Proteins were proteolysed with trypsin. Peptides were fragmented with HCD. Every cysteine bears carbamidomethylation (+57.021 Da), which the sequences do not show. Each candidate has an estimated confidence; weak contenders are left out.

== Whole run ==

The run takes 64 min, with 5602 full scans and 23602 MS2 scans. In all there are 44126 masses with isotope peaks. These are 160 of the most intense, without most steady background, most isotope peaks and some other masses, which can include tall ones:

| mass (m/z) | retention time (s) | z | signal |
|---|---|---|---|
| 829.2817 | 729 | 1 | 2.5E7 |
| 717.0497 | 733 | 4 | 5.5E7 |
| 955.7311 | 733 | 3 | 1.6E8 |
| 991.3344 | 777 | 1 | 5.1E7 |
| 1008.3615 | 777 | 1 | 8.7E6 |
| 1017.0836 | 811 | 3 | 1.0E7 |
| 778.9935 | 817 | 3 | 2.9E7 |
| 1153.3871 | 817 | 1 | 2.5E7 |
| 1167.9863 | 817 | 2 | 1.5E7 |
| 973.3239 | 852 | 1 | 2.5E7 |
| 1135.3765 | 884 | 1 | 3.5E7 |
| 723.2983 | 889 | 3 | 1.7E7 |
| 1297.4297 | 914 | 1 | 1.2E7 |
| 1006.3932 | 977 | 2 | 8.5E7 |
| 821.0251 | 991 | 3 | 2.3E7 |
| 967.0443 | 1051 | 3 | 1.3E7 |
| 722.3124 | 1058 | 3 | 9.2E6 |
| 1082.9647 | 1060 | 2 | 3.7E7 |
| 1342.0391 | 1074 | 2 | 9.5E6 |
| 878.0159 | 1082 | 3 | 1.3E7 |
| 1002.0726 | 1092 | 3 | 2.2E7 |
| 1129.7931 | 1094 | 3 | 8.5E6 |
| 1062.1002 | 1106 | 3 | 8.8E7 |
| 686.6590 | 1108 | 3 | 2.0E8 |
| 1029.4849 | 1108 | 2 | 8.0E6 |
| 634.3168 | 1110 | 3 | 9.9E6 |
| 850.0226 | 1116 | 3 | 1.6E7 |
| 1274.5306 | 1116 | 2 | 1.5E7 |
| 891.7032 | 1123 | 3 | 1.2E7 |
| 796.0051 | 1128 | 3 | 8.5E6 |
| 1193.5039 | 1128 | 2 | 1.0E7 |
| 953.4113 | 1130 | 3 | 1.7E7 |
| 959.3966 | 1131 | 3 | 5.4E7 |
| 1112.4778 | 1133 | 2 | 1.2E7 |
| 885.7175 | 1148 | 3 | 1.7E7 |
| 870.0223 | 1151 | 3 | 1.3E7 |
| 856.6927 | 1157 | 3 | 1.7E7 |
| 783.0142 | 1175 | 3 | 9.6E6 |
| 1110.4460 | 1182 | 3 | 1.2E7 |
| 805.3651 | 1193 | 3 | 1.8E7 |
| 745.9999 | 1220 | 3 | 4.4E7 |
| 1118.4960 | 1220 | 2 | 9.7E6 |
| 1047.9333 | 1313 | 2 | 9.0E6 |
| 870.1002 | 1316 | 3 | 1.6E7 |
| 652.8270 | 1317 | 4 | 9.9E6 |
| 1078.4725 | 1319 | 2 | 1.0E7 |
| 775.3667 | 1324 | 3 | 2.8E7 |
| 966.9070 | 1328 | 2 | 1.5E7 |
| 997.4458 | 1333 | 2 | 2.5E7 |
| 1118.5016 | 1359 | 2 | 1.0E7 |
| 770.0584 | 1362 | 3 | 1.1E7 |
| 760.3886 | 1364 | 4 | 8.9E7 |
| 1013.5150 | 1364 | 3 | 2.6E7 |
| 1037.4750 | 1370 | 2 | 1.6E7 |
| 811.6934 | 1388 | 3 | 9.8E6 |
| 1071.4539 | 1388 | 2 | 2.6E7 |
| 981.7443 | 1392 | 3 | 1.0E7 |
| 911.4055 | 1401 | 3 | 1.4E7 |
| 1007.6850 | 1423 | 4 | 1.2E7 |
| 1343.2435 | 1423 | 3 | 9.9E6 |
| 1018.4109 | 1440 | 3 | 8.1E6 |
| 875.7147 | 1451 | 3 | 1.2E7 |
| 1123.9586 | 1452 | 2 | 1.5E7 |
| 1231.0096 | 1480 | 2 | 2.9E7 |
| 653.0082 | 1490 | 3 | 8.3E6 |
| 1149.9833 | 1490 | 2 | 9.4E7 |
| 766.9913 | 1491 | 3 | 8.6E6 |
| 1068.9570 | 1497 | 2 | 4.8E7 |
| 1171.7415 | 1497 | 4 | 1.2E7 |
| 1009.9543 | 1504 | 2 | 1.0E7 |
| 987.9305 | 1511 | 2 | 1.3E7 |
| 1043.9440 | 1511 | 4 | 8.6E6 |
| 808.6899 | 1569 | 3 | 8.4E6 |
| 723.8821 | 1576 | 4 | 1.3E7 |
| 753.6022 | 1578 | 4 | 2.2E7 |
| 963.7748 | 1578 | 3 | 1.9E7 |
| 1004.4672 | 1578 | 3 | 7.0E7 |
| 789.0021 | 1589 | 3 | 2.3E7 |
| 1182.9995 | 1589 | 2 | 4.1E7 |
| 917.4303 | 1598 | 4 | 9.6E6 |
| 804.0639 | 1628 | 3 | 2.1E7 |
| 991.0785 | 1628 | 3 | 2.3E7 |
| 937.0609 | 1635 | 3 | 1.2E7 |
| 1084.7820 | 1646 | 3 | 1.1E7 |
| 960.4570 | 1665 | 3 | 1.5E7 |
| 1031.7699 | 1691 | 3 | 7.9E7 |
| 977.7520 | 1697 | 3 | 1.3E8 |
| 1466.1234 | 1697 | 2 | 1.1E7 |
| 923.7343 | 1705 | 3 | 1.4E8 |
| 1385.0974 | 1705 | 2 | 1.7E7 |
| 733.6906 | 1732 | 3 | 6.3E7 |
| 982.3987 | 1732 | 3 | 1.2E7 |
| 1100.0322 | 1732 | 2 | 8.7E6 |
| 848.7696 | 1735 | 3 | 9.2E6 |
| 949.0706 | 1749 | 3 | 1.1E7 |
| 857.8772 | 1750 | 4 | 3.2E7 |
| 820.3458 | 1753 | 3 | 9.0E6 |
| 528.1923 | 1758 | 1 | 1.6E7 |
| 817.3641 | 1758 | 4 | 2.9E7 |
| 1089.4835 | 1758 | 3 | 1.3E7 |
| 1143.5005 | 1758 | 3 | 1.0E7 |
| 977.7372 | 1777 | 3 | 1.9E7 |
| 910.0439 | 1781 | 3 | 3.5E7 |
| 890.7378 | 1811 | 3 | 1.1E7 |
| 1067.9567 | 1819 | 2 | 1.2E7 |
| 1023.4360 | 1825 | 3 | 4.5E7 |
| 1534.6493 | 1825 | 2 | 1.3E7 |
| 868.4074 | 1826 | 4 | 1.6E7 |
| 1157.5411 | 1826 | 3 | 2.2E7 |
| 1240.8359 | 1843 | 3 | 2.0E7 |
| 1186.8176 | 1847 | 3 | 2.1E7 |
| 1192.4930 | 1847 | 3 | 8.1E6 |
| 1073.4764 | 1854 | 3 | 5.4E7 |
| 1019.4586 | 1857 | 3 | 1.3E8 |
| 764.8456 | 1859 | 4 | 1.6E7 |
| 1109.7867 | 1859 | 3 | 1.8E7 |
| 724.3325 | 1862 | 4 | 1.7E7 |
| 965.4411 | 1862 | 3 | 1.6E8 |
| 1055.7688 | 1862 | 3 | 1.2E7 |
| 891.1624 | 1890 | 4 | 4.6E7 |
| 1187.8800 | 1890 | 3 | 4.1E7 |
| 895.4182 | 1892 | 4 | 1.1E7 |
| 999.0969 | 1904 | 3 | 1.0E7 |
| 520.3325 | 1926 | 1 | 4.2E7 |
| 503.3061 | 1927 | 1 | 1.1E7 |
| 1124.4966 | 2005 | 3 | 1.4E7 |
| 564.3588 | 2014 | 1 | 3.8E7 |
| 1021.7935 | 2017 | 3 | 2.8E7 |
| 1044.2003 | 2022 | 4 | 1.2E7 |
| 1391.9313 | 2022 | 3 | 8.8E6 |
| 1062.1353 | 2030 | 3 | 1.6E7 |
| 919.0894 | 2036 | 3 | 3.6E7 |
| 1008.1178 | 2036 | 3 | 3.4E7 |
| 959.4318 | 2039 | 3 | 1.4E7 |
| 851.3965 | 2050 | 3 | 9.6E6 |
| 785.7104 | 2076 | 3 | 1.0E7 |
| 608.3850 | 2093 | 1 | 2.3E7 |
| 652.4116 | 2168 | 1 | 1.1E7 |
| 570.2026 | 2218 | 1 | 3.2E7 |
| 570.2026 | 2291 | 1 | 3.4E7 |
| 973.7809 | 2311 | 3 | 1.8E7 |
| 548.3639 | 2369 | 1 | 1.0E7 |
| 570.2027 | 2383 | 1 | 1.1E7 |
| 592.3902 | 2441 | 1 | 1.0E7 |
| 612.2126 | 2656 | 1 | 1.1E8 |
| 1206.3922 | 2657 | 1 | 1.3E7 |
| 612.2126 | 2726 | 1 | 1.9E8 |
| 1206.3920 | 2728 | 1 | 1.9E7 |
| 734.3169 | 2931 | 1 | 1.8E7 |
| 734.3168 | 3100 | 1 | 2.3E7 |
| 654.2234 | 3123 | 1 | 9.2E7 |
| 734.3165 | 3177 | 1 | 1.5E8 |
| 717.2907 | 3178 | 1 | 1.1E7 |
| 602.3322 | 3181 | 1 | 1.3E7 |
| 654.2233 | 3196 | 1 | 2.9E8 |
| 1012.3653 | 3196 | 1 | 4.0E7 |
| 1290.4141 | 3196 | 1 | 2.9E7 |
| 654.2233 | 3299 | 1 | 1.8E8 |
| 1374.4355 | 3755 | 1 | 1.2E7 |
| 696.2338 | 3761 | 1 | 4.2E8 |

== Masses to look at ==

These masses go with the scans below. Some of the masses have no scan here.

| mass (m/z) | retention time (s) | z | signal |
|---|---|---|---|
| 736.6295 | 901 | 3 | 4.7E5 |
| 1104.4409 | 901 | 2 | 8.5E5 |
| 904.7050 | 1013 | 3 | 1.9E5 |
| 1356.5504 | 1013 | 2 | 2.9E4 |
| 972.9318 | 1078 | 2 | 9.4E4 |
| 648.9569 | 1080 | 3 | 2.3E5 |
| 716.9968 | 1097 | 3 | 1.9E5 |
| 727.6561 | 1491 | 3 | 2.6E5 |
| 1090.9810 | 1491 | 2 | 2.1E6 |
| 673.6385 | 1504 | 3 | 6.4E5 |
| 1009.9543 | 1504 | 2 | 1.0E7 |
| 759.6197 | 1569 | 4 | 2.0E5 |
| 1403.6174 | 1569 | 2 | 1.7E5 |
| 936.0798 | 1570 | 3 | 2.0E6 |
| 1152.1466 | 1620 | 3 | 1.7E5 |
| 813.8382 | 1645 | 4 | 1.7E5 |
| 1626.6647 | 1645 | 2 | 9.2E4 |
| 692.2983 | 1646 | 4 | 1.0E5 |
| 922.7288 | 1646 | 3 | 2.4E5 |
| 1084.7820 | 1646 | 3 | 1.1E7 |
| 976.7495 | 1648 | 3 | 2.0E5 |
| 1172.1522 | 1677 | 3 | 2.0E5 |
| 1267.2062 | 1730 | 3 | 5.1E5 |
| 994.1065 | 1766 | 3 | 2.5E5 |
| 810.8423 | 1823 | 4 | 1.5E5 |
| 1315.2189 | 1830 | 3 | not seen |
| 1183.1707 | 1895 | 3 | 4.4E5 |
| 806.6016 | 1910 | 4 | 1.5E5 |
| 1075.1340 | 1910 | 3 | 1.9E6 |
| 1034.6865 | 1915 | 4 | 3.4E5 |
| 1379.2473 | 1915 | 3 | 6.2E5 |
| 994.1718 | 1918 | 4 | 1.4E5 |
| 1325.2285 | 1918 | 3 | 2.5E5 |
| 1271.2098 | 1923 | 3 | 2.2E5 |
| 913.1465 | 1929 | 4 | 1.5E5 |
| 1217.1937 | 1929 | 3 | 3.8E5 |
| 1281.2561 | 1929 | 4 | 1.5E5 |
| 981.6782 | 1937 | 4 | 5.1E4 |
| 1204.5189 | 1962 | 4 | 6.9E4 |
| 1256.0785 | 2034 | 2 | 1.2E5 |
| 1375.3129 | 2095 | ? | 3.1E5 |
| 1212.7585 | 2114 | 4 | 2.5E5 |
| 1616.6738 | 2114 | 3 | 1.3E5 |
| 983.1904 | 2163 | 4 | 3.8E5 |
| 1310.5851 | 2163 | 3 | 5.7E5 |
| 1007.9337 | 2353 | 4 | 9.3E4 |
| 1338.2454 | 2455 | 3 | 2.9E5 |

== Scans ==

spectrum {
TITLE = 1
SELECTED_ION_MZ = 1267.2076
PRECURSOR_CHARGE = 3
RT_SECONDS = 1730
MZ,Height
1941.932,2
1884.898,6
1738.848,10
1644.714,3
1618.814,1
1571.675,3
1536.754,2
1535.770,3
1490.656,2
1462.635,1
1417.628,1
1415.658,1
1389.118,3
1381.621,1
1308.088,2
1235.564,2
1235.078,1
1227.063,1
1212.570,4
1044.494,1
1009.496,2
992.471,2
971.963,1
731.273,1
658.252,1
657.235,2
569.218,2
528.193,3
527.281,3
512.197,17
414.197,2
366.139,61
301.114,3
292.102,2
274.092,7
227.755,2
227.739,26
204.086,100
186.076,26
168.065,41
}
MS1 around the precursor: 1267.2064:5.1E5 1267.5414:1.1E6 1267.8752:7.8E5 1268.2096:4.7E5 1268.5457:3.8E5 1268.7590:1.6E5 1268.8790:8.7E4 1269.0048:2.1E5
Peak identities: {"y9": 1009.50, "b3 +DGQ": 301.11, "b4 +L": 414.20, "b5 +L": 527.28, "y9-17": 992.47, "ox HexNAc-2H2O": 168.07, "ox HexNAc-H2O": 186.08, "ox HexNAc": 204.09, "ox NeuAc-H2O": 274.09, "ox NeuAc": 292.10, "ox HexHexNAc": 366.14, "ox HexHexNAcFuc": 512.20, "ox Hex2HexNAc": 528.19, "ox HexHexNAcNeuAc": 657.24, "Y2+Fuc^2": 1044.49, "Y0": 1535.77, "Y1": 1738.85, "Y1+Fuc": 1884.90, "Y2": 1941.93}
Ranking:
- DGQLLPSSN(+2262.81)YSNIK with an M+1 precursor	very likely

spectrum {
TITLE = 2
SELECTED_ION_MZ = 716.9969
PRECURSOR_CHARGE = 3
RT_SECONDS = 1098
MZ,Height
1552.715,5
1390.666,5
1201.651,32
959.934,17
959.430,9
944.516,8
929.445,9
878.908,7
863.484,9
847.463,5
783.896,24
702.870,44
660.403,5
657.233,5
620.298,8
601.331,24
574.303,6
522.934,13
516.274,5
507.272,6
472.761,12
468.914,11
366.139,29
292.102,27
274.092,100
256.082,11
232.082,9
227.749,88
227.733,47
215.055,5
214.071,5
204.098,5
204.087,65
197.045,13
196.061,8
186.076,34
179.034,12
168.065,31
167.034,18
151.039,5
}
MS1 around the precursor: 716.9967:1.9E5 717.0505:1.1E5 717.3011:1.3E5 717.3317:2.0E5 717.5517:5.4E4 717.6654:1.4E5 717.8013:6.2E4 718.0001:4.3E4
Peak identities: -
Ranking: unassigned

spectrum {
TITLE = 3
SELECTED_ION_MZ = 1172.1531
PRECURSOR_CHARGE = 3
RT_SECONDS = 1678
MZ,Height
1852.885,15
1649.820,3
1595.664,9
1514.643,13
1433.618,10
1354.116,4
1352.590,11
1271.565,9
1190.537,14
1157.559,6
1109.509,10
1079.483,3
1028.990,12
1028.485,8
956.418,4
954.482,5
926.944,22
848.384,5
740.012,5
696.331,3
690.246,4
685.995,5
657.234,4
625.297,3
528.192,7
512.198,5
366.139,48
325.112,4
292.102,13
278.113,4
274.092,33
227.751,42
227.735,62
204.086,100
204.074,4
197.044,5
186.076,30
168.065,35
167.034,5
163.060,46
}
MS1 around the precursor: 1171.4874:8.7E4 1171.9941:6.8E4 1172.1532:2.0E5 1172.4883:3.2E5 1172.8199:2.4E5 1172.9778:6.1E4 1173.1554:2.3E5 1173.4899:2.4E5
Peak identities: -
Ranking: unknown

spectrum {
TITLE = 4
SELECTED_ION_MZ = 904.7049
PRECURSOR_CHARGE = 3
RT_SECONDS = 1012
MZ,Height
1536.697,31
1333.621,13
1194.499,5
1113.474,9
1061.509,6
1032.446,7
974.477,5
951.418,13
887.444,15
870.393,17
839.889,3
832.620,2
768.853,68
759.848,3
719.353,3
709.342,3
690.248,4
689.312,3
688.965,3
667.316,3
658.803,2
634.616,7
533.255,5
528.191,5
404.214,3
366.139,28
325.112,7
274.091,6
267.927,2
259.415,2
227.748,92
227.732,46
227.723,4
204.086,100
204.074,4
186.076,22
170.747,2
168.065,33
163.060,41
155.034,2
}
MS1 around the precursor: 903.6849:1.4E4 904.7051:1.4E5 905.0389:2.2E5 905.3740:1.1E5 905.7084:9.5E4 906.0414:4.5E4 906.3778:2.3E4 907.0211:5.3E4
Peak identities: {"y3 +QEK": 404.21, "y4 +E": 533.26, "y6 +SV": 719.35, "y8 +PA": 887.44, "y9 +S": 974.48, "y10 +S": 1061.51, "ox HexNAc-2H2O": 168.07, "ox HexNAc-H2O": 186.08, "ox HexNAc": 204.09, "ox HexHexNAc": 366.14, "ox Hex2HexNAc": 528.19, "Y3^3": 634.62, "Y0^2": 667.32, "Y1^2": 768.85, "Y2^2": 870.39, "Y3^2": 951.42, "Y4^2": 1032.45, "Y5^2": 1113.47, "Y0": 1333.62, "Y1": 1536.70}
Ranking:
- TGN(+1378.48)SSPASVEQEK	very likely

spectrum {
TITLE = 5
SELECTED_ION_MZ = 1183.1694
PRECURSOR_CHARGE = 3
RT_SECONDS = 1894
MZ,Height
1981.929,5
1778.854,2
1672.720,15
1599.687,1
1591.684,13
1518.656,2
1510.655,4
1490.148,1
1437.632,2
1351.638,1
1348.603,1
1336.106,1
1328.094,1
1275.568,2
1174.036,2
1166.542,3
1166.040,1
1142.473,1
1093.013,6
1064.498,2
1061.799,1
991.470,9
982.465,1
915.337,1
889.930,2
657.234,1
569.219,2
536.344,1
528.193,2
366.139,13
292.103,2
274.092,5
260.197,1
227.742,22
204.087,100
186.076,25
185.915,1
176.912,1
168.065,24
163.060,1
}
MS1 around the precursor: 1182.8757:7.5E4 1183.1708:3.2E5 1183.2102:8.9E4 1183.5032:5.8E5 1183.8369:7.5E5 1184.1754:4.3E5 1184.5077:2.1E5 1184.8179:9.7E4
Peak identities: {"y2 +LK": 260.20, "y4 +YL": 536.34, "b7": 915.34, "b9 +NI": 1142.47, "ox HexNAc-2H2O": 168.07, "ox HexNAc-H2O": 186.08, "ox HexNAc": 204.09, "ox HexHexNAc": 366.14, "ox Hex2HexNAc": 528.19, "Y0^2": 889.93, "Y1^2": 991.47, "Y1+Fuc^2": 1064.50, "Y2^2": 1093.01, "Y2+Fuc^2": 1166.04, "Y3^2": 1174.04, "Y5^2": 1336.11, "Y0": 1778.85, "Y1": 1981.93, "Y2+Fuc^2+i": 1166.54}
Ranking:
- WSCDHTQNITYLLK with an N-glycan of about 1769 Da, composition not settled	very likely

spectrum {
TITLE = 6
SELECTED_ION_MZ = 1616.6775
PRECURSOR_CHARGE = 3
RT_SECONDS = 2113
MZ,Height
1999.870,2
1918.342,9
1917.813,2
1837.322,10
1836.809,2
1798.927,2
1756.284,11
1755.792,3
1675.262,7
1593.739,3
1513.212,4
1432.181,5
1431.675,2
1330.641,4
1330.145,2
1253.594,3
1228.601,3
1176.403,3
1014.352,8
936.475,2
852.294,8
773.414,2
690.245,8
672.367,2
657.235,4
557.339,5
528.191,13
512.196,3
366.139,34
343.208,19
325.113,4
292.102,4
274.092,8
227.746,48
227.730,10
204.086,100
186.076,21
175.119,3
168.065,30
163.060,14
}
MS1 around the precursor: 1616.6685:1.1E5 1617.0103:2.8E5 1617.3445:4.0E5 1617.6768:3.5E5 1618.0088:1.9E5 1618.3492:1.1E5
Peak identities: {"y1 +R": 175.12, "y3 +PA": 343.21, "y5 +TI": 557.34, "y6 +D": 672.37, "y7 +T": 773.41, "y8 +Y": 936.48, "ox HexNAc-2H2O": 168.07, "ox HexNAc-H2O": 186.08, "ox HexNAc": 204.09, "ox NeuAc-H2O": 274.09, "ox NeuAc": 292.10, "ox HexHexNAc": 366.14, "ox HexHexNAcFuc": 512.20, "ox Hex2HexNAc": 528.19, "ox HexHexNAcNeuAc": 657.24, "Y1^2": 1228.60, "Y2^2": 1330.15, "Y2^2+i": 1330.64}
Ranking:
- ESGANVTGFQLVNYTDTIPAR with an N-glycan of composition HexNAc6Hex4Fuc1NeuAc2 (+2594.936 Da) (unlocalised)	very likely

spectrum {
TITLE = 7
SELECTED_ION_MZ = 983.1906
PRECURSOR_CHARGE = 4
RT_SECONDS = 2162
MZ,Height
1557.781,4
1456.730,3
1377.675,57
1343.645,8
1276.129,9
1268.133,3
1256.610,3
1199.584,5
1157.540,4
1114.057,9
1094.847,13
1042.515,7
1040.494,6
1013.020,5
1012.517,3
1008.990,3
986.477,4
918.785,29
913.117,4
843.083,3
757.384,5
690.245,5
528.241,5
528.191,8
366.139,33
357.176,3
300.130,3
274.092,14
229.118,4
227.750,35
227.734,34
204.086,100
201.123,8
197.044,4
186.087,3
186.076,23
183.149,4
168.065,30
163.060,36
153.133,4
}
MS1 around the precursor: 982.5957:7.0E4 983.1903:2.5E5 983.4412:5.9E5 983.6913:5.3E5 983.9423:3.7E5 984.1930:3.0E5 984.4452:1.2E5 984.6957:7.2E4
Peak identities: {"y7": 757.38, "y10 +GID": 1042.52, "y11 +D": 1157.54, "y12 +V": 1256.61, "y13 +S": 1343.65, "y14 +I": 1456.73, "y15 +T": 1557.78, "y20^2": 1012.52, "b2 +DL": 229.12, "b3 +Q": 357.18, "b5 +GN": 528.24, "a2": 201.12, "ox HexNAc-2H2O": 168.07, "ox HexNAc-H2O": 186.08, "ox HexNAc": 204.09, "ox HexHexNAc": 366.14, "ox Hex2HexNAc": 528.19, "Y1^3": 918.79, "Y2^3": 986.48, "Y3^3": 1040.49, "Y0^2": 1276.13, "int(QG)": 186.09, "int(QGN)": 300.13, "y20^2+i": 1013.02}
Ranking:
- DLQGNPIANATISVDGIDHDVTSAK with an N-glycan of about 1378 Da, composition not settled	very likely

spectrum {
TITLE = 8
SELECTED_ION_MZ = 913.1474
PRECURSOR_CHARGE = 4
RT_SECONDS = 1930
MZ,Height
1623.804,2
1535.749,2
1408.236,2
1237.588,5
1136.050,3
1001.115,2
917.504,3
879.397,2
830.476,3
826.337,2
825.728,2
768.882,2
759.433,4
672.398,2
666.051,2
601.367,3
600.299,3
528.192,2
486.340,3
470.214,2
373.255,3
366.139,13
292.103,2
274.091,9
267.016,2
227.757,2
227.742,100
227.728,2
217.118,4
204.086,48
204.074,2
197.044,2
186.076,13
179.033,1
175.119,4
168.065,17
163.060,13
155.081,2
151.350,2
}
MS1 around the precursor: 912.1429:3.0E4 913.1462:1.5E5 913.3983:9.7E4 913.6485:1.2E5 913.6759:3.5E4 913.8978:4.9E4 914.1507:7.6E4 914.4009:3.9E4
Peak identities: {"y1 +R": 175.12, "y3 +VV": 373.26, "y4 +L": 486.34, "y5 +D": 601.37, "y6 +A": 672.40, "y7 +S": 759.43, "y8 +A": 830.48, "y9 +S": 917.50, "b7": 826.34, "ox HexNAc-2H2O": 168.07, "ox HexNAc-H2O": 186.08, "ox HexNAc": 204.09, "ox HexHexNAc": 366.14, "ox Hex2HexNAc": 528.19, "Y4^3": 1001.12, "Y0^2": 1136.05, "Y1^2": 1237.59}
Ranking:
- YTCTAQTIVDNSSASADLVVR plus an N-glycan near 1378 Da; its composition is open	very likely

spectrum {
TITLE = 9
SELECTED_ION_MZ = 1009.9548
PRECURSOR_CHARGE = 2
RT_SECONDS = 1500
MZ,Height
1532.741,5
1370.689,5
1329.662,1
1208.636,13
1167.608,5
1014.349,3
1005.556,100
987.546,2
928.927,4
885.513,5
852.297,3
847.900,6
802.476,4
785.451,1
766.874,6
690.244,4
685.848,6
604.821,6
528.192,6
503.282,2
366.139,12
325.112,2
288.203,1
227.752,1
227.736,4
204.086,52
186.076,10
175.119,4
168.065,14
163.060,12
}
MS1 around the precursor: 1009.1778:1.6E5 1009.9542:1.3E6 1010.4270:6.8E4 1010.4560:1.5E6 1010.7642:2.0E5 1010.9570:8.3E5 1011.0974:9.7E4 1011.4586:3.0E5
Peak identities: {"y1 +R": 175.12, "y2 +L": 288.20, "ox HexNAc-2H2O": 168.07, "ox HexNAc-H2O": 186.08, "ox HexNAc": 204.09, "ox HexHexNAc": 366.14, "Y1^2": 503.28, "ox Hex2HexNAc": 528.19, "Y2^2": 604.82, "Y3^2": 685.85, "Y4^2": 766.87, "Y0": 802.48, "Y5^2": 847.90, "Y1": 1005.56, "Y2": 1208.64, "Y3": 1370.69, "Y4": 1532.74}
Ranking:
- SN(+1216.42)ISILR	very likely

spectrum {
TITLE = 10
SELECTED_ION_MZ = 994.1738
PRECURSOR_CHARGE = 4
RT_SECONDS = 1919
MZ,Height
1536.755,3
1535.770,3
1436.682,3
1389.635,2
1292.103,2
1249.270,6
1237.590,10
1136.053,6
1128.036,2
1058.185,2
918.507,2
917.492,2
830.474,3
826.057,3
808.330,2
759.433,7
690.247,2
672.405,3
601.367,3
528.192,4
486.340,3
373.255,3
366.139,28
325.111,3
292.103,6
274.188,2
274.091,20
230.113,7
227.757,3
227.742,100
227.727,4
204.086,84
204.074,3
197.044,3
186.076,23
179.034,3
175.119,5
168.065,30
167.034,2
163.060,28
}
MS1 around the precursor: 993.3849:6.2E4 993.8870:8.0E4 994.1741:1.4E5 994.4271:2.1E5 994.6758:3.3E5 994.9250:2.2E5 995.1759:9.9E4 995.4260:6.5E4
Peak identities: {"y1 +R": 175.12, "y2 +V": 274.19, "y3 +V": 373.26, "y4 +L": 486.34, "y5 +D": 601.37, "y6 +A": 672.41, "y7 +S": 759.43, "y8 +A": 830.47, "b7-18": 808.33, "ox HexNAc-2H2O": 168.07, "ox HexNAc-H2O": 186.08, "ox HexNAc": 204.09, "ox HexHexNAc": 366.14, "ox Hex2HexNAc": 528.19, "Y0^2": 1136.05, "Y1^2": 1237.59, "int(QT)": 230.11}
Ranking:
- YTCTAQTIVDNSSASADLVVR plus an N-glycan near 1703 Da; its composition is open	very likely

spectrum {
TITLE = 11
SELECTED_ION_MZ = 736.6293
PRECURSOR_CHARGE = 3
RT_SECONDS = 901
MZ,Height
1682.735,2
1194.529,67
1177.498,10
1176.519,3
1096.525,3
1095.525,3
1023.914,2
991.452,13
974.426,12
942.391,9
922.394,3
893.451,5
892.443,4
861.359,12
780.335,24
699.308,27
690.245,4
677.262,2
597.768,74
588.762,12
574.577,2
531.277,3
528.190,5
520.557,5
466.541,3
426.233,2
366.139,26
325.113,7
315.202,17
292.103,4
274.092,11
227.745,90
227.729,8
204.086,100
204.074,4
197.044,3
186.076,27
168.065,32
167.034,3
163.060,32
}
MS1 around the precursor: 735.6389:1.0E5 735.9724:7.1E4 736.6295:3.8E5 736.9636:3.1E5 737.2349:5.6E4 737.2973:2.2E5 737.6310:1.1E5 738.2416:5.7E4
Peak identities: {"y3 +PAK": 315.20, "y5 +SE": 531.28, "b6": 677.26, "y4-18": 426.23, "ox HexNAc-2H2O": 168.07, "ox HexNAc-H2O": 186.08, "ox HexNAc": 204.09, "ox HexHexNAc": 366.14, "Y2^3": 466.54, "Y3^3": 520.56, "ox Hex2HexNAc": 528.19, "Y4^3": 574.58, "Y1^2": 597.77, "Y2^2": 699.31, "Y3^2": 780.34, "Y4^2": 861.36, "Y5^2": 942.39, "Y0": 991.45, "Y1": 1194.53}
Ranking:
- QSNMSEPAK plus an N-glycan near 1216 Da; its composition is open	very likely

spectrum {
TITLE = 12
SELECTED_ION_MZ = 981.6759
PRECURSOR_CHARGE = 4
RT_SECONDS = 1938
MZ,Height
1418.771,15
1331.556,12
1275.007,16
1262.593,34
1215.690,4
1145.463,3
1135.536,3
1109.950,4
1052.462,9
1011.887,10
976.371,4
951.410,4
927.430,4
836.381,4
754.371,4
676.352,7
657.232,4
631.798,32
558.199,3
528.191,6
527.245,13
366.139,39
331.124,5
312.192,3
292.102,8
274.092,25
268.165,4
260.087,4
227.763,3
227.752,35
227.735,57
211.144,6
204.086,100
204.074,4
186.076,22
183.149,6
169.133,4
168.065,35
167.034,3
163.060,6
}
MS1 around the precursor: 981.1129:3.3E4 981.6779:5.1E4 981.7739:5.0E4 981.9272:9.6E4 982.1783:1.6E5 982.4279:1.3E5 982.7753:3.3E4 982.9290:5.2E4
Peak identities: {"y6": 676.35, "y7 +C": 836.38, "y8 +D": 951.41, "y9 +T": 1052.46, "y11 +PI": 1262.59, "y11^2": 631.80, "b17^2": 976.37, "b18^2 +A": 1011.89, "b20^2 +PV": 1109.95, "b21^2 +A": 1145.46, "b24^2 +SGD": 1275.01, "b25^2 +I": 1331.56, "b5-18": 558.20, "int(SGD)": 260.09, "int(APV)": 268.17, "int(PIT)": 312.19, "int(ASGD)": 331.12, "int(PVASGD)": 527.25}
Ranking:
- EGTCQLGDQCCYSHSPAAPVASGDIPITDCPETTTK	very likely

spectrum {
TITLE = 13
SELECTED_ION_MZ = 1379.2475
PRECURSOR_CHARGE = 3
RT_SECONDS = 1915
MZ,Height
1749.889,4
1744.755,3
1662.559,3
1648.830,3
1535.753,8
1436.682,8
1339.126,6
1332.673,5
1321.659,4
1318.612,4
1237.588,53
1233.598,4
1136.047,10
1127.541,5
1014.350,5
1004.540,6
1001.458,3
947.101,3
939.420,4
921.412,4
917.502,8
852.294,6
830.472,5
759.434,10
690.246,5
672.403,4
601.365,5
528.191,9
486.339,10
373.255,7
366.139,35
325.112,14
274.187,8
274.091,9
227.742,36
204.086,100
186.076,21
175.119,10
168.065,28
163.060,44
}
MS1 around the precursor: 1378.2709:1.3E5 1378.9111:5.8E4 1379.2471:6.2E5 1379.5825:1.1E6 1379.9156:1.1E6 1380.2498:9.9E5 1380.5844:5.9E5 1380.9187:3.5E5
Peak identities: {"y1 +R": 175.12, "y2 +V": 274.19, "y3 +V": 373.26, "y4 +L": 486.34, "y5 +D": 601.37, "y6 +A": 672.40, "y7 +S": 759.43, "y8 +A": 830.47, "y9 +S": 917.50, "y10 +S": 1004.54, "y12 +DN": 1233.60, "y13 +V": 1332.67, "b8": 939.42, "b8-18": 921.41, "ox HexNAc-2H2O": 168.07, "ox HexNAc-H2O": 186.08, "ox HexNAc": 204.09, "ox HexHexNAc": 366.14, "ox Hex2HexNAc": 528.19, "Y3^3": 947.10, "Y0^2": 1136.05, "Y1^2": 1237.59, "Y2^2": 1339.13}
Ranking:
- YTCTAQTIVDNSSASADLVVR with an N-glycan of about 1865 Da, composition not settled	very likely

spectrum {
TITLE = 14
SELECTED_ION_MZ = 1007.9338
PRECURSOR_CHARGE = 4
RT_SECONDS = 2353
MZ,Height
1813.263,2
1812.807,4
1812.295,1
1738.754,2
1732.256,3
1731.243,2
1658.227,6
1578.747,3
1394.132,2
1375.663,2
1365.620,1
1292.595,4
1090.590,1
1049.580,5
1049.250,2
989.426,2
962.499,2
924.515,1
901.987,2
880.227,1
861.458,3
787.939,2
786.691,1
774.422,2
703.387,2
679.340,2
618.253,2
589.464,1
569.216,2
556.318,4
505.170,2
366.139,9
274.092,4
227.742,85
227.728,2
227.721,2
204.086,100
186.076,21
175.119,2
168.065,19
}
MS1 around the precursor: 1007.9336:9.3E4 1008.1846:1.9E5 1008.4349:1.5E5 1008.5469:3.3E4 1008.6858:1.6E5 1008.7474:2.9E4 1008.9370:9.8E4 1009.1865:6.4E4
Peak identities: {"y1 +R": 175.12, "y5": 556.32, "y6 +F": 703.39, "y7 +A": 774.42, "y8 +S": 861.46, "y9 +T": 962.50, "y13": 1375.66, "b4": 505.17, "b5 +I": 618.25, "y13-18^2": 679.34, "ox HexNAc-2H2O": 168.07, "ox HexNAc-H2O": 186.08, "ox HexNAc": 204.09, "ox HexHexNAc": 366.14, "Y1^2": 1292.60, "Y1+Fuc^2": 1365.62, "Y2^2": 1394.13}
Ranking:
- NNM(+15.99)EITWTPMN(+1647.61)ATSAFGPNLR	very likely

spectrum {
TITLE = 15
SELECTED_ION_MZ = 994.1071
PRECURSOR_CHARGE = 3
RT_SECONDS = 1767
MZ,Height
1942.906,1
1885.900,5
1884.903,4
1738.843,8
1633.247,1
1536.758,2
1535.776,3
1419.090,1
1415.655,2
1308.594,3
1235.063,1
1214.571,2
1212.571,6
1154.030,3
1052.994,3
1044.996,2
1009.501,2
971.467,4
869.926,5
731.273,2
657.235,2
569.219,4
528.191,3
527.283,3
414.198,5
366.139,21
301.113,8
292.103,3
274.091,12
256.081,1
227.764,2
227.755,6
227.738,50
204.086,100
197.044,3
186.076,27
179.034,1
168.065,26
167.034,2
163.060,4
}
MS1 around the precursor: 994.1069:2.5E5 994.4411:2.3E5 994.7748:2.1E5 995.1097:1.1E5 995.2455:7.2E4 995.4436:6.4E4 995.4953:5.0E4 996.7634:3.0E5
Peak identities: {"y9": 1009.50, "b3 +DGQ": 301.11, "b4 +L": 414.20, "b5 +L": 527.28, "ox HexNAc-2H2O": 168.07, "ox HexNAc-H2O": 186.08, "ox HexNAc": 204.09, "ox HexHexNAc": 366.14, "ox Hex2HexNAc": 528.19, "Y1^2": 869.93, "Y2^2": 971.47, "Y5^2": 1214.57, "Y0": 1535.78, "Y1": 1738.84, "Y1+Fuc": 1884.90, "Y1+Fuc+i": 1885.90}
Ranking:
- DGQLLPSSNYSNIK, glycosylated (about 1445 Da of glycan, composition uncertain)	very likely

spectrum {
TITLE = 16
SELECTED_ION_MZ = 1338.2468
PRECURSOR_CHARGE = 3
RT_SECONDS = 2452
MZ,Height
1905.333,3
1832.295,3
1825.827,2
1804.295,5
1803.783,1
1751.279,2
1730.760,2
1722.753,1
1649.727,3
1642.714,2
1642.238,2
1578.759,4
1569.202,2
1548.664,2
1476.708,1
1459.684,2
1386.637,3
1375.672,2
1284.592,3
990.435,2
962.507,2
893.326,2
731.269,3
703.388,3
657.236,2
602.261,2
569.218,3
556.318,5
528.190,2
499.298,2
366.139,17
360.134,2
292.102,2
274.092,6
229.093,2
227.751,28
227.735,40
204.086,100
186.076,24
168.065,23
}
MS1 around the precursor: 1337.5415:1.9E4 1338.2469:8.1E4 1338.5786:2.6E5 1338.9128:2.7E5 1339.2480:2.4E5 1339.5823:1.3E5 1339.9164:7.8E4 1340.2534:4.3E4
Peak identities: -
Ranking: unknown

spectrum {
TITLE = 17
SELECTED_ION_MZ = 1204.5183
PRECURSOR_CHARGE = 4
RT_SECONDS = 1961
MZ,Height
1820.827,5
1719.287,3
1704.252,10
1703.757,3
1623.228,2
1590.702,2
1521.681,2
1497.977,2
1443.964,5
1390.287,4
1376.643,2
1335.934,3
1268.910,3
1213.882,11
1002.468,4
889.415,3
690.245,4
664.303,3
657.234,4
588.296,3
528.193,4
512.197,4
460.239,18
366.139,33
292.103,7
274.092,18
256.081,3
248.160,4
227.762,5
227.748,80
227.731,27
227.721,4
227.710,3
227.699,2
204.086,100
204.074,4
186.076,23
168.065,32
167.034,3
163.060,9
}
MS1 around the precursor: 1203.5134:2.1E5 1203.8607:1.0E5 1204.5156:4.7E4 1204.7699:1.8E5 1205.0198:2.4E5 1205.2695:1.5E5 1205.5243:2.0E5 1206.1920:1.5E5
Peak identities: -
Ranking: unassigned

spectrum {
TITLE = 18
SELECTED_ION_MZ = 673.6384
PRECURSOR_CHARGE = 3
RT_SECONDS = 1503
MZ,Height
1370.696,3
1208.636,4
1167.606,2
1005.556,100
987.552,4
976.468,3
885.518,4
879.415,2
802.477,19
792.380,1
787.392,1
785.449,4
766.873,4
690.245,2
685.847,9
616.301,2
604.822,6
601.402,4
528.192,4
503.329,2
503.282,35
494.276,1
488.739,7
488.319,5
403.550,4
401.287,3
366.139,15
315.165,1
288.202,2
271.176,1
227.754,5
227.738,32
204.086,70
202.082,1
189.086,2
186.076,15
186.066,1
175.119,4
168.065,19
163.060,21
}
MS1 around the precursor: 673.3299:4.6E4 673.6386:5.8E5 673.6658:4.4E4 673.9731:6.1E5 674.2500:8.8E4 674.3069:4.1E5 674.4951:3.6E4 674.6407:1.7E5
Peak identities: {"y1 +R": 175.12, "y2 +L": 288.20, "y3 +I": 401.29, "y4 +S": 488.32, "y5 +I": 601.40, "b2 +SN": 202.08, "b3 +I": 315.17, "y2-17": 271.18, "ox HexNAc-2H2O": 168.07, "ox HexNAc-H2O": 186.08, "ox HexNAc": 204.09, "ox HexHexNAc": 366.14, "Y2^3": 403.55, "Y1^2": 503.28, "ox Hex2HexNAc": 528.19, "Y2^2": 604.82, "Y3^2": 685.85, "Y4^2": 766.87, "Y0": 802.48, "Y1": 1005.56, "Y2": 1208.64, "Y3": 1370.70}
Ranking:
- SN(+1216.42)ISILR	very likely

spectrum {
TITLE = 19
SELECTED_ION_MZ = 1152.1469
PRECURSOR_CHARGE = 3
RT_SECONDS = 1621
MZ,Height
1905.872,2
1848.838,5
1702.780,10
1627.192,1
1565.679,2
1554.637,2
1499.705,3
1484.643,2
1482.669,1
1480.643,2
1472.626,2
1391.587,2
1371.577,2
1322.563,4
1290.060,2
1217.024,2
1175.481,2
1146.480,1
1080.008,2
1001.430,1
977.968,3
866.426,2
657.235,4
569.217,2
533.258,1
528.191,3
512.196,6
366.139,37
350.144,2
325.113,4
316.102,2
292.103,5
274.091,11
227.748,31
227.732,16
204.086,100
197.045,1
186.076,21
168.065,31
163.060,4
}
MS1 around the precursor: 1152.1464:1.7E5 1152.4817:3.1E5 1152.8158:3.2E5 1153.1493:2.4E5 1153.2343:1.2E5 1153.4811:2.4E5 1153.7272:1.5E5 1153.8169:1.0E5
Peak identities: {"y4": 533.26, "y8": 1001.43, "y10 +SS": 1175.48, "y11 +F": 1322.56, "y14 +SGV": 1565.68, "p-17^3": 1146.48}
Ranking:
- TSGSGTPSGSSADSSTSSSSSSSGVFSSSYAM(+15.99)EQEK	toss-up

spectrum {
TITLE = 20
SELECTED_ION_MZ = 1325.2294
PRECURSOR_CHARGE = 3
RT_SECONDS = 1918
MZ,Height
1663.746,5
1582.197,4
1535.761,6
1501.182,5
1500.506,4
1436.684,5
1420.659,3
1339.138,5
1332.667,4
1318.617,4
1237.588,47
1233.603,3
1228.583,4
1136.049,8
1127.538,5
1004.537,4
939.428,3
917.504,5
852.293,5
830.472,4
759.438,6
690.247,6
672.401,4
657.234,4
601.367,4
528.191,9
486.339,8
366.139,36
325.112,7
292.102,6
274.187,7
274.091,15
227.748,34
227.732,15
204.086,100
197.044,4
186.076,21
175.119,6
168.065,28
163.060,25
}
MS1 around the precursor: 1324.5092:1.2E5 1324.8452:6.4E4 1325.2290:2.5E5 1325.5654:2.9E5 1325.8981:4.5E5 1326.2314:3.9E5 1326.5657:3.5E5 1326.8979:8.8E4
Peak identities: {"y1 +R": 175.12, "y2 +V": 274.19, "y4 +LV": 486.34, "y5 +D": 601.37, "y6 +A": 672.40, "y7 +S": 759.44, "y8 +A": 830.47, "y9 +S": 917.50, "y10 +S": 1004.54, "y12 +DN": 1233.60, "y13 +V": 1332.67, "b8": 939.43, "ox HexNAc-2H2O": 168.07, "ox HexNAc-H2O": 186.08, "ox HexNAc": 204.09, "ox HexHexNAc": 366.14, "ox Hex2HexNAc": 528.19, "Y0^2": 1136.05, "Y1^2": 1237.59, "Y2^2": 1339.14, "Y4^2": 1501.18, "Y5^2": 1582.20}
Ranking:
- YTCTAQTIVDNSSASADLVVR carrying about 1703 Da of N-glycan of unsettled composition	very likely

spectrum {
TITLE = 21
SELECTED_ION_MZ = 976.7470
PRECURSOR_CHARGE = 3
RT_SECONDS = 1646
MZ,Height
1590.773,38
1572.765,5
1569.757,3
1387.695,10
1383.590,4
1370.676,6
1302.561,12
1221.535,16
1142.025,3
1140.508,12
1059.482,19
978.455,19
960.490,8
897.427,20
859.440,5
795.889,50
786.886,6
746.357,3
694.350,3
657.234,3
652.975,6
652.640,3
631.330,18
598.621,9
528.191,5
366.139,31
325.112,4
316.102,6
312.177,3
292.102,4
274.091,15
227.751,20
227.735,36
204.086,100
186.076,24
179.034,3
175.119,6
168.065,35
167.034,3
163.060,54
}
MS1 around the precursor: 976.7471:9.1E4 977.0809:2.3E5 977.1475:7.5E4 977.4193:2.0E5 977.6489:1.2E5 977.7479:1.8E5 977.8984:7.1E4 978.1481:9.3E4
Peak identities: {"y1 +R": 175.12, "y2 +H": 312.18, "y5 +GYV": 631.33, "y6 +D": 746.36, "y7 +L": 859.44, "y8 +T": 960.49, "ox HexNAc-2H2O": 168.07, "ox HexNAc-H2O": 186.08, "ox HexNAc": 204.09, "ox HexHexNAc": 366.14, "ox Hex2HexNAc": 528.19, "Y2^3": 598.62, "Y3^3": 652.64, "Y0^2": 694.35, "Y1^2": 795.89, "Y2^2": 897.43, "Y3^2": 978.46, "Y5^2": 1140.51, "Y0": 1387.70, "Y1": 1590.77, "Y3^3+i": 652.98}
Ranking:
- EANLTLDGYVHR with an N-glycan of about 1541 Da, composition not settled	very likely

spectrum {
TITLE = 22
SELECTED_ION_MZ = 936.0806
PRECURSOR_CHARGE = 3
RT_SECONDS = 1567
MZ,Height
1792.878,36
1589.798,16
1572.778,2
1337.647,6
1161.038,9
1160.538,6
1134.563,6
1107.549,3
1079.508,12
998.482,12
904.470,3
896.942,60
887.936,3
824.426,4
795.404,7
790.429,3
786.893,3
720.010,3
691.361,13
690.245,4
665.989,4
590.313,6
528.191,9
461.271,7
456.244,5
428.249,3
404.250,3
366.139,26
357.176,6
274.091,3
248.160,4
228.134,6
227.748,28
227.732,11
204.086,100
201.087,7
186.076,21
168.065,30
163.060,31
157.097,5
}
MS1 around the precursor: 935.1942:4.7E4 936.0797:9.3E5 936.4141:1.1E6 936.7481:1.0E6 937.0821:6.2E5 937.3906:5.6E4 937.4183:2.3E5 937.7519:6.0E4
Peak identities: {"y2 +TK": 248.16, "y4 +GV": 404.25, "y5 +G": 461.27, "y6 +E": 590.31, "y7 +T": 691.36, "y8 +V": 790.43, "y9 +N": 904.47, "y11 +TE": 1134.56, "b2 +GV": 157.10, "b3 +A": 228.13, "b4 +E": 357.18, "b5 +V": 456.24, "a5": 428.25, "ox HexNAc-2H2O": 168.07, "ox HexNAc-H2O": 186.08, "ox HexNAc": 204.09, "ox HexHexNAc": 366.14, "ox Hex2HexNAc": 528.19, "Y2^3": 665.99, "Y3^3": 720.01, "Y0^2": 795.40, "Y1^2": 896.94, "Y2^2": 998.48, "Y3^2": 1079.51, "Y4^2": 1160.54, "Y0": 1589.80, "Y1": 1792.88, "int(AE)": 201.09, "Y4^2+i": 1161.04}
Ranking:
- GVAEVTEN(+1216.42)VTEGGVTK	very likely

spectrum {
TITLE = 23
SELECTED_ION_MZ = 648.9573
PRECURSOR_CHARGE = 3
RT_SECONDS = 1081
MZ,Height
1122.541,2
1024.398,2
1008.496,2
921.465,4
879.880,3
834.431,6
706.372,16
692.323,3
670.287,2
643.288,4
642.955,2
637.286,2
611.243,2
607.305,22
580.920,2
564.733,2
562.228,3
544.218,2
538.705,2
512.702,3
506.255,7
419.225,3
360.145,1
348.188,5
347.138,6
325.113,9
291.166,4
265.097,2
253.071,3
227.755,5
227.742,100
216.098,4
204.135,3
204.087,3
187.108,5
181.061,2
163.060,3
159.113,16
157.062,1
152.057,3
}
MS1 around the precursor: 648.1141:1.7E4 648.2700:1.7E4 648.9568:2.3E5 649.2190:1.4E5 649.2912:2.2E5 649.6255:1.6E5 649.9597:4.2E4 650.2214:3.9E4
Peak identities: {"y2 +GK": 204.14, "y3 +S": 291.17, "y4 +G": 348.19, "y5 +A": 419.23, "y6 +S": 506.26, "y7 +T": 607.31, "y8 +V": 706.37, "y9 +Q": 834.43, "y10 +S": 921.47, "y11 +S": 1008.50, "y12 +N": 1122.54, "y15^2 +SSS": 692.32, "y18^2 +CSQ": 879.88, "b2 +SV": 187.11, "b3 +C": 347.14, "b5 +SQ": 562.23, "b10": 1024.40, "b5-18": 544.22, "a2": 159.11, "p-18^3": 642.96, "p-17^3": 643.29, "int(SQ)": 216.10}
Ranking:
- SVCSQSSSNSSQVTSAGSGK	near certain

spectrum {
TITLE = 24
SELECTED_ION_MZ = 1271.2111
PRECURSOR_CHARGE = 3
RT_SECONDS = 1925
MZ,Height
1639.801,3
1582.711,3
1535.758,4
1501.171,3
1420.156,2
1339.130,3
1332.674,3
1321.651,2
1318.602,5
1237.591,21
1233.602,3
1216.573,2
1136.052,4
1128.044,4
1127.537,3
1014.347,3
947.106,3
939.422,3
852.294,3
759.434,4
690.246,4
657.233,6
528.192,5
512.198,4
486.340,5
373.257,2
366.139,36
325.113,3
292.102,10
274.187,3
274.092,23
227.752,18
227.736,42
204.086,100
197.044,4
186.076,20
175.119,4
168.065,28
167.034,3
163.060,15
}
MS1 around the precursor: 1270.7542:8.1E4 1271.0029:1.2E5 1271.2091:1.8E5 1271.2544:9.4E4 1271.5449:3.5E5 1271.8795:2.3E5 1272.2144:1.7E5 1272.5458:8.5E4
Peak identities: {"y1 +R": 175.12, "y2 +V": 274.19, "y3 +V": 373.26, "y4 +L": 486.34, "y7 +SAD": 759.43, "y12": 1233.60, "y13 +V": 1332.67, "b8": 939.42, "y12-17": 1216.57, "ox HexNAc-2H2O": 168.07, "ox HexNAc-H2O": 186.08, "ox HexNAc": 204.09, "ox HexHexNAc": 366.14, "ox Hex2HexNAc": 528.19, "Y3^3": 947.11, "Y0^2": 1136.05, "Y1^2": 1237.59, "Y2^2": 1339.13, "Y3^2": 1420.16, "Y4^2": 1501.17}
Ranking:
- YTCTAQTIVDNSSASADLVVR with an N-glycan of about 1541 Da, composition not settled	very likely

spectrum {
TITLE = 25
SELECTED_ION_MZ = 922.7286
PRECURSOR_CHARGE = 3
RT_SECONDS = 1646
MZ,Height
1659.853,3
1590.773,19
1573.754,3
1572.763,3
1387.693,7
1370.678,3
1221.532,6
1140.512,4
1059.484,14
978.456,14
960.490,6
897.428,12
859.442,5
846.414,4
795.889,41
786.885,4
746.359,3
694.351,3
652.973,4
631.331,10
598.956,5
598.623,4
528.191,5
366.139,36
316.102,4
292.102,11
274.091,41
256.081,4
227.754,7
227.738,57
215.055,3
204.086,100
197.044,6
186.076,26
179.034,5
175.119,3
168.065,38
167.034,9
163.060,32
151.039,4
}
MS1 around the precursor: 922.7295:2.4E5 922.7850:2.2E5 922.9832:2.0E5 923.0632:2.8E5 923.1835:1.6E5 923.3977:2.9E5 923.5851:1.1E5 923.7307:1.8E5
Peak identities: {"y1 +R": 175.12, "y5": 631.33, "y6 +D": 746.36, "y7 +L": 859.44, "y8 +T": 960.49, "ox HexNAc-2H2O": 168.07, "ox HexNAc-H2O": 186.08, "ox HexNAc": 204.09, "ox HexHexNAc": 366.14, "ox Hex2HexNAc": 528.19, "Y2^3": 598.62, "Y0^2": 694.35, "Y1^2": 795.89, "Y2^2": 897.43, "Y3^2": 978.46, "Y5^2": 1140.51, "Y0": 1387.69, "Y1": 1590.77, "Y2^3+i": 598.96}
Ranking:
- EANLTLDGYVHR plus an N-glycan near 1378 Da; its composition is open	very likely

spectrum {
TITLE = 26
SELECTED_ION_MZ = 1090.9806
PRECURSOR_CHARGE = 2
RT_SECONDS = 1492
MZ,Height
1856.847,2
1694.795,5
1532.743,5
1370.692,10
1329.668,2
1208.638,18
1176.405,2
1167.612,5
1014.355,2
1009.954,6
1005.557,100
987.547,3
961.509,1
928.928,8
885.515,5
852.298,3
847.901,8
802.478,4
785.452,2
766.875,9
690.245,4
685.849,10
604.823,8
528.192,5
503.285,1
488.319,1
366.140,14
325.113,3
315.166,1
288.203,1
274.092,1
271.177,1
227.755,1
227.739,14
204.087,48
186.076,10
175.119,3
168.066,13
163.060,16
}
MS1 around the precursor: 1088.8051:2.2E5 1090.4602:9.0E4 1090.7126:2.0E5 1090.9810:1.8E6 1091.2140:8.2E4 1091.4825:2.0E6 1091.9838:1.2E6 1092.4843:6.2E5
Peak identities: {"y1 +R": 175.12, "y2 +L": 288.20, "y4 +SI": 488.32, "b3 +SNI": 315.17, "y2-17": 271.18, "ox HexNAc-2H2O": 168.07, "ox HexNAc-H2O": 186.08, "ox HexNAc": 204.09, "ox HexHexNAc": 366.14, "Y1^2": 503.29, "ox Hex2HexNAc": 528.19, "Y2^2": 604.82, "Y3^2": 685.85, "Y4^2": 766.88, "Y0": 802.48, "Y5^2": 847.90, "Y1": 1005.56, "Y2": 1208.64, "Y3": 1370.69, "Y4": 1532.74, "Y5": 1694.80}
Ranking:
- SN(+1378.48)ISILR	very likely

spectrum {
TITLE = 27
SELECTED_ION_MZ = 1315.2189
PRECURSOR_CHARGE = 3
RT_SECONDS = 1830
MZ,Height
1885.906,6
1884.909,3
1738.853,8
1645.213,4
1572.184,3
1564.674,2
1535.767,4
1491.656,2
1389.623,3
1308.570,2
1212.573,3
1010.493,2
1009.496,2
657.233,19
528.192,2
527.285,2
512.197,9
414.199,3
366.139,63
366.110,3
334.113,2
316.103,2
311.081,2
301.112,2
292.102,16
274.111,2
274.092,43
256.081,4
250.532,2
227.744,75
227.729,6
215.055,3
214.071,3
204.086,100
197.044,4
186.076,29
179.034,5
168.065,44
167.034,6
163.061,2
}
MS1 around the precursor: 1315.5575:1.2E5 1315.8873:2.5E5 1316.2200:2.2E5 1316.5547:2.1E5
Peak identities: {"y9": 1009.50, "b3 +DGQ": 301.11, "b4 +L": 414.20, "b5 +L": 527.29, "ox HexNAc-2H2O": 168.07, "ox HexNAc-H2O": 186.08, "ox HexNAc": 204.09, "ox NeuAc-H2O": 274.09, "ox NeuAc": 292.10, "ox HexHexNAc": 366.14, "ox Hex2HexNAc": 528.19, "ox HexHexNAcNeuAc": 657.23, "Y0": 1535.77, "Y1": 1738.85, "y9+i": 1010.49}
Ranking:
- DGQLLPSSNYSNIK plus an N-glycan near 2408 Da; its composition is open	very likely

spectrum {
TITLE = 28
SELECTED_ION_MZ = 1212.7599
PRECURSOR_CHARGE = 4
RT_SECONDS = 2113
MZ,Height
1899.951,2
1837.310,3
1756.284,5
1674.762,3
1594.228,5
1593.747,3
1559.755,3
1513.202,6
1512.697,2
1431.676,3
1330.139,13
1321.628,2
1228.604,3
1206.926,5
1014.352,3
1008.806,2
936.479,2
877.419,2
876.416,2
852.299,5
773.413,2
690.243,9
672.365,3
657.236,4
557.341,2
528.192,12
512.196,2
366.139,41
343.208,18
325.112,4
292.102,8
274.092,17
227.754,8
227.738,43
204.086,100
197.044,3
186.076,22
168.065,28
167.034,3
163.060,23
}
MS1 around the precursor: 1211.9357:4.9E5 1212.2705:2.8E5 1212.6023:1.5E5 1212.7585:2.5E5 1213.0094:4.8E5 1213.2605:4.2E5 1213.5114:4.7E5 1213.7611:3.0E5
Peak identities: {"y3 +PAR": 343.21, "y5 +TI": 557.34, "y6 +D": 672.37, "y7 +T": 773.41, "y8 +Y": 936.48, "ox HexNAc-2H2O": 168.07, "ox HexNAc-H2O": 186.08, "ox HexNAc": 204.09, "ox NeuAc-H2O": 274.09, "ox NeuAc": 292.10, "ox HexHexNAc": 366.14, "ox HexHexNAcFuc": 512.20, "ox Hex2HexNAc": 528.19, "ox HexHexNAcNeuAc": 657.24, "Y1^2": 1228.60, "Y2^2": 1330.14}
Ranking:
- ESGANVTGFQLVNYTDTIPAR plus an N-glycan of composition HexNAc6Hex4Fuc1NeuAc2 (+2594.936 Da), site not determined	very likely

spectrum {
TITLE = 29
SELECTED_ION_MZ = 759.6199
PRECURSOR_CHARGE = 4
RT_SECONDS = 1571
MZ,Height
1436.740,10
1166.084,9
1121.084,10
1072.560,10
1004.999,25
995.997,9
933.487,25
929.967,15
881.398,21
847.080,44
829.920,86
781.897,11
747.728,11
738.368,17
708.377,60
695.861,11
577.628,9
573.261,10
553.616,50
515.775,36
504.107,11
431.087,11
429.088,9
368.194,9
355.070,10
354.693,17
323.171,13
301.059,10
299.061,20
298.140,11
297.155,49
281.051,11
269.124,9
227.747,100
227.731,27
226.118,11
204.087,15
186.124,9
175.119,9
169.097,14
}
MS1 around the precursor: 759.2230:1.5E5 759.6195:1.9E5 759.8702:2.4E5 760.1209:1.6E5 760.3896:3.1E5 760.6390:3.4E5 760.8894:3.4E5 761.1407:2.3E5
Peak identities: {"y1 +R": 175.12, "y13^2": 695.86, "y17^2": 829.92, "y17^3": 553.62, "y27^3": 847.08, "b3 +(+42.01)-SAP": 298.14, "int(APG)": 226.12, "int(PGGG)": 269.12, "int(PAQ)": 297.16, "int(QPP)": 323.17, "int(APAQ)": 368.19}
Ranking:
- (+42.01)-SAPAQPPAEGTEGAAPGGGPPGPPPNTTSNRR	toss-up

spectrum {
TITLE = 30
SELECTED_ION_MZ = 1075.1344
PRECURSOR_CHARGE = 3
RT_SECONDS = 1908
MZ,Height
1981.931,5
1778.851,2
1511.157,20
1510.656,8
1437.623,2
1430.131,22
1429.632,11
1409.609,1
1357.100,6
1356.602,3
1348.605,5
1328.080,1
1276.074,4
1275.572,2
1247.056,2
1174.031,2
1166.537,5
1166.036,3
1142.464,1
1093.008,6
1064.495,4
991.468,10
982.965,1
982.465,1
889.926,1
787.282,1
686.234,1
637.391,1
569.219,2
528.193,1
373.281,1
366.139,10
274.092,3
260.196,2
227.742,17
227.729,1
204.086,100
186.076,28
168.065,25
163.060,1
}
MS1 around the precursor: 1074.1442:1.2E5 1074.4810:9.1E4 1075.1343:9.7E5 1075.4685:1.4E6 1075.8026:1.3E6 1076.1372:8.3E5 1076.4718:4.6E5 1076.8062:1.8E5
Peak identities: {"y2 +LK": 260.20, "y3 +L": 373.28, "y5 +TY": 637.39, "b5": 686.23, "b6 +T": 787.28, "b9 +QNI": 1142.46, "ox HexNAc-2H2O": 168.07, "ox HexNAc-H2O": 186.08, "ox HexNAc": 204.09, "ox HexHexNAc": 366.14, "ox Hex2HexNAc": 528.19, "Y0^2": 889.93, "Y1^2": 991.47, "Y1+Fuc^2": 1064.50, "Y2^2": 1093.01, "Y2+Fuc^2": 1166.04, "Y3^2": 1174.03, "Y0": 1778.85, "Y1": 1981.93, "Y2+Fuc^2+i": 1166.54}
Ranking:
- WSCDHTQN(+1444.53)ITYLLK	very likely

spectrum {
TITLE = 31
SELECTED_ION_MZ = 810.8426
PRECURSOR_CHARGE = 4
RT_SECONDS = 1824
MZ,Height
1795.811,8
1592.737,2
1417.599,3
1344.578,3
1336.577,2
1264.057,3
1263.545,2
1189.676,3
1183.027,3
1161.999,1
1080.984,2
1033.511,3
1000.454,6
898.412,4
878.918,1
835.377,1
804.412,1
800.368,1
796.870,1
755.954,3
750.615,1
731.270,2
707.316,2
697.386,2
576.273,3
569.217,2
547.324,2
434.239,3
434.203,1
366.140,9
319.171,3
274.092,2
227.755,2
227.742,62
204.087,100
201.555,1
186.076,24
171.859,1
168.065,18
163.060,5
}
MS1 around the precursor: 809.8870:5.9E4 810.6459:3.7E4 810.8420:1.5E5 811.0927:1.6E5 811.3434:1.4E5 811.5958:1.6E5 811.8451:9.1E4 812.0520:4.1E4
Peak identities: -
Ranking: none found

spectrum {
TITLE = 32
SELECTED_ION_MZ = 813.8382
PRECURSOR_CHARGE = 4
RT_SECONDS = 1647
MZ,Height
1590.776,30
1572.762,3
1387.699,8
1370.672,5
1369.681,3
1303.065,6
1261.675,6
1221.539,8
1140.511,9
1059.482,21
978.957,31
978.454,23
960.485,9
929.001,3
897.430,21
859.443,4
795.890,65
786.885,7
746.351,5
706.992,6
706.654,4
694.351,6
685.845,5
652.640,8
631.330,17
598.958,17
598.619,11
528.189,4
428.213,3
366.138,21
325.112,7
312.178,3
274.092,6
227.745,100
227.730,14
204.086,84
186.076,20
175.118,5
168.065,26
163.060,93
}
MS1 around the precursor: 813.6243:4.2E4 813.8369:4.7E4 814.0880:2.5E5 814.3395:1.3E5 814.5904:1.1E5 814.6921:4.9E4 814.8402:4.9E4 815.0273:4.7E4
Peak identities: {"y1 +R": 175.12, "y2 +H": 312.18, "y5 +GYV": 631.33, "y6 +D": 746.35, "y7 +L": 859.44, "y8 +T": 960.49, "b4": 428.21, "b10-17": 1059.48, "ox HexNAc-2H2O": 168.07, "ox HexNAc-H2O": 186.08, "ox HexNAc": 204.09, "ox HexHexNAc": 366.14, "ox Hex2HexNAc": 528.19, "Y2^3": 598.62, "Y3^3": 652.64, "Y0^2": 694.35, "Y4^3": 706.65, "Y1^2": 795.89, "Y2^2": 897.43, "Y3^2": 978.45, "Y5^2": 1140.51, "Y0": 1387.70, "Y1": 1590.78, "Y2^3+i": 598.96, "Y4^3+i": 706.99, "Y3^2+i": 978.96}
Ranking:
- EAN(+1864.63)LTLDGYVHR	very likely

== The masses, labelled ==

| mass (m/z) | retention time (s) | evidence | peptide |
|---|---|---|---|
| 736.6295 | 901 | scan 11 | QSNMSEPAK carrying about 1216 Da of N-glycan of unsettled composition |
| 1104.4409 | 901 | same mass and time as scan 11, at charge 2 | QSNMSEPAK, glycosylated (about 1216 Da of glycan, composition uncertain) |
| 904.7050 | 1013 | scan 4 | TGN(+1378.48)SSPASVEQEK |
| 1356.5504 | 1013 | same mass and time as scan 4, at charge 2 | TGN(+1378.48)SSPASVEQEK |
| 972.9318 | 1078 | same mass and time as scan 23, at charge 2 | SVCSQSSSNSSQVTSAGSGK |
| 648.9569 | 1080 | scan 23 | SVCSQSSSNSSQVTSAGSGK |
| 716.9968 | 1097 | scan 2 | unknown |
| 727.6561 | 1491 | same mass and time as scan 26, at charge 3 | SN(+1378.48)ISILR |
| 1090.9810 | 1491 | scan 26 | SN(+1378.48)ISILR |
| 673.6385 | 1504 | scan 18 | SN(+1216.42)ISILR |
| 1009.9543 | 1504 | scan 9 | SN(+1216.42)ISILR |
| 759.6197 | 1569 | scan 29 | (+42.01)-SAPAQPPAEGTEGAAPGGGPPGPPPNTTSNRR (uncertain) |
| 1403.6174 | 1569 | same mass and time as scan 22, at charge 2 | GVAEVTEN(+1216.42)VTEGGVTK |
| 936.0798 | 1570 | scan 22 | GVAEVTEN(+1216.42)VTEGGVTK |
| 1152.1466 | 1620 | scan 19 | TSGSGTPSGSSADSSTSSSSSSSGVFSSSYAM(+15.99)EQEK (uncertain) |
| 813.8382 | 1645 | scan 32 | EAN(+1864.63)LTLDGYVHR |
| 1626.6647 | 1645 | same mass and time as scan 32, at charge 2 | EAN(+1864.63)LTLDGYVHR |
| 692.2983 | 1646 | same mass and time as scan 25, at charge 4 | EANLTLDGYVHR plus an N-glycan near 1378 Da; its composition is open |
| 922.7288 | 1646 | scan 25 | EANLTLDGYVHR plus an N-glycan near 1378 Da; its composition is open |
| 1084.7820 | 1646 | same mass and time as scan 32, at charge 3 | EAN(+1864.63)LTLDGYVHR |
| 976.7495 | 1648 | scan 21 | EANLTLDGYVHR plus an N-glycan near 1541 Da; its composition is open |
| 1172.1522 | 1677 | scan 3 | unknown |
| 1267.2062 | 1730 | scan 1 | DGQLLPSSN(+2262.81)YSNIK with an M+1 precursor |
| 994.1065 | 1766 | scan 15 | DGQLLPSSNYSNIK carrying about 1445 Da of N-glycan of unsettled composition |
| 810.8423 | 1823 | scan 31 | unknown |
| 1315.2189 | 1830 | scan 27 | DGQLLPSSNYSNIK, glycosylated (about 2408 Da of glycan, composition uncertain) |
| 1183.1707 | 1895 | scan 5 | WSCDHTQNITYLLK carrying about 1769 Da of N-glycan of unsettled composition |
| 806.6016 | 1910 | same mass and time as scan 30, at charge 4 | WSCDHTQN(+1444.53)ITYLLK |
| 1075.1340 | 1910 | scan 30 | WSCDHTQN(+1444.53)ITYLLK |
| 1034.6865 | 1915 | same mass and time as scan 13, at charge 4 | YTCTAQTIVDNSSASADLVVR, glycosylated (about 1865 Da of glycan, composition uncertain) |
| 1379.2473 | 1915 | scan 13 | YTCTAQTIVDNSSASADLVVR plus an N-glycan near 1865 Da; its composition is open |
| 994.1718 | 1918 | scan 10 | YTCTAQTIVDNSSASADLVVR carrying about 1703 Da of N-glycan of unsettled composition |
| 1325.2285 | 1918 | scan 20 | YTCTAQTIVDNSSASADLVVR, glycosylated (about 1703 Da of glycan, composition uncertain) |
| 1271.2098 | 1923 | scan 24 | YTCTAQTIVDNSSASADLVVR carrying about 1541 Da of N-glycan of unsettled composition |
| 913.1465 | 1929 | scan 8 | YTCTAQTIVDNSSASADLVVR carrying about 1378 Da of N-glycan of unsettled composition |
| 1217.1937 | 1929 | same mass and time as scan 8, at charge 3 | YTCTAQTIVDNSSASADLVVR, glycosylated (about 1378 Da of glycan, composition uncertain) |
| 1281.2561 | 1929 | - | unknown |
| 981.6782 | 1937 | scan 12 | EGTCQLGDQCCYSHSPAAPVASGDIPITDCPETTTK |
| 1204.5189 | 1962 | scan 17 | unknown |
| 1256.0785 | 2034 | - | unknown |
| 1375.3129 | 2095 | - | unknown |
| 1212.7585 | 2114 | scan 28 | ESGANVTGFQLVNYTDTIPAR plus an N-glycan of composition HexNAc6Hex4Fuc1NeuAc2 (+2594.936 Da), site not determined |
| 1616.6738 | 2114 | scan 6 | ESGANVTGFQLVNYTDTIPAR + an N-glycan of composition HexNAc6Hex4Fuc1NeuAc2 (+2594.936 Da) (site open) |
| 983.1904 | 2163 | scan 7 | DLQGNPIANATISVDGIDHDVTSAK, glycosylated (about 1378 Da of glycan, composition uncertain) |
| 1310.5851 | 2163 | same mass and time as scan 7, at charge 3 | DLQGNPIANATISVDGIDHDVTSAK, glycosylated (about 1378 Da of glycan, composition uncertain) |
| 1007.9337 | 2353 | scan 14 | NNM(+15.99)EITWTPMN(+1647.61)ATSAFGPNLR |
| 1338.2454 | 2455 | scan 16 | unknown |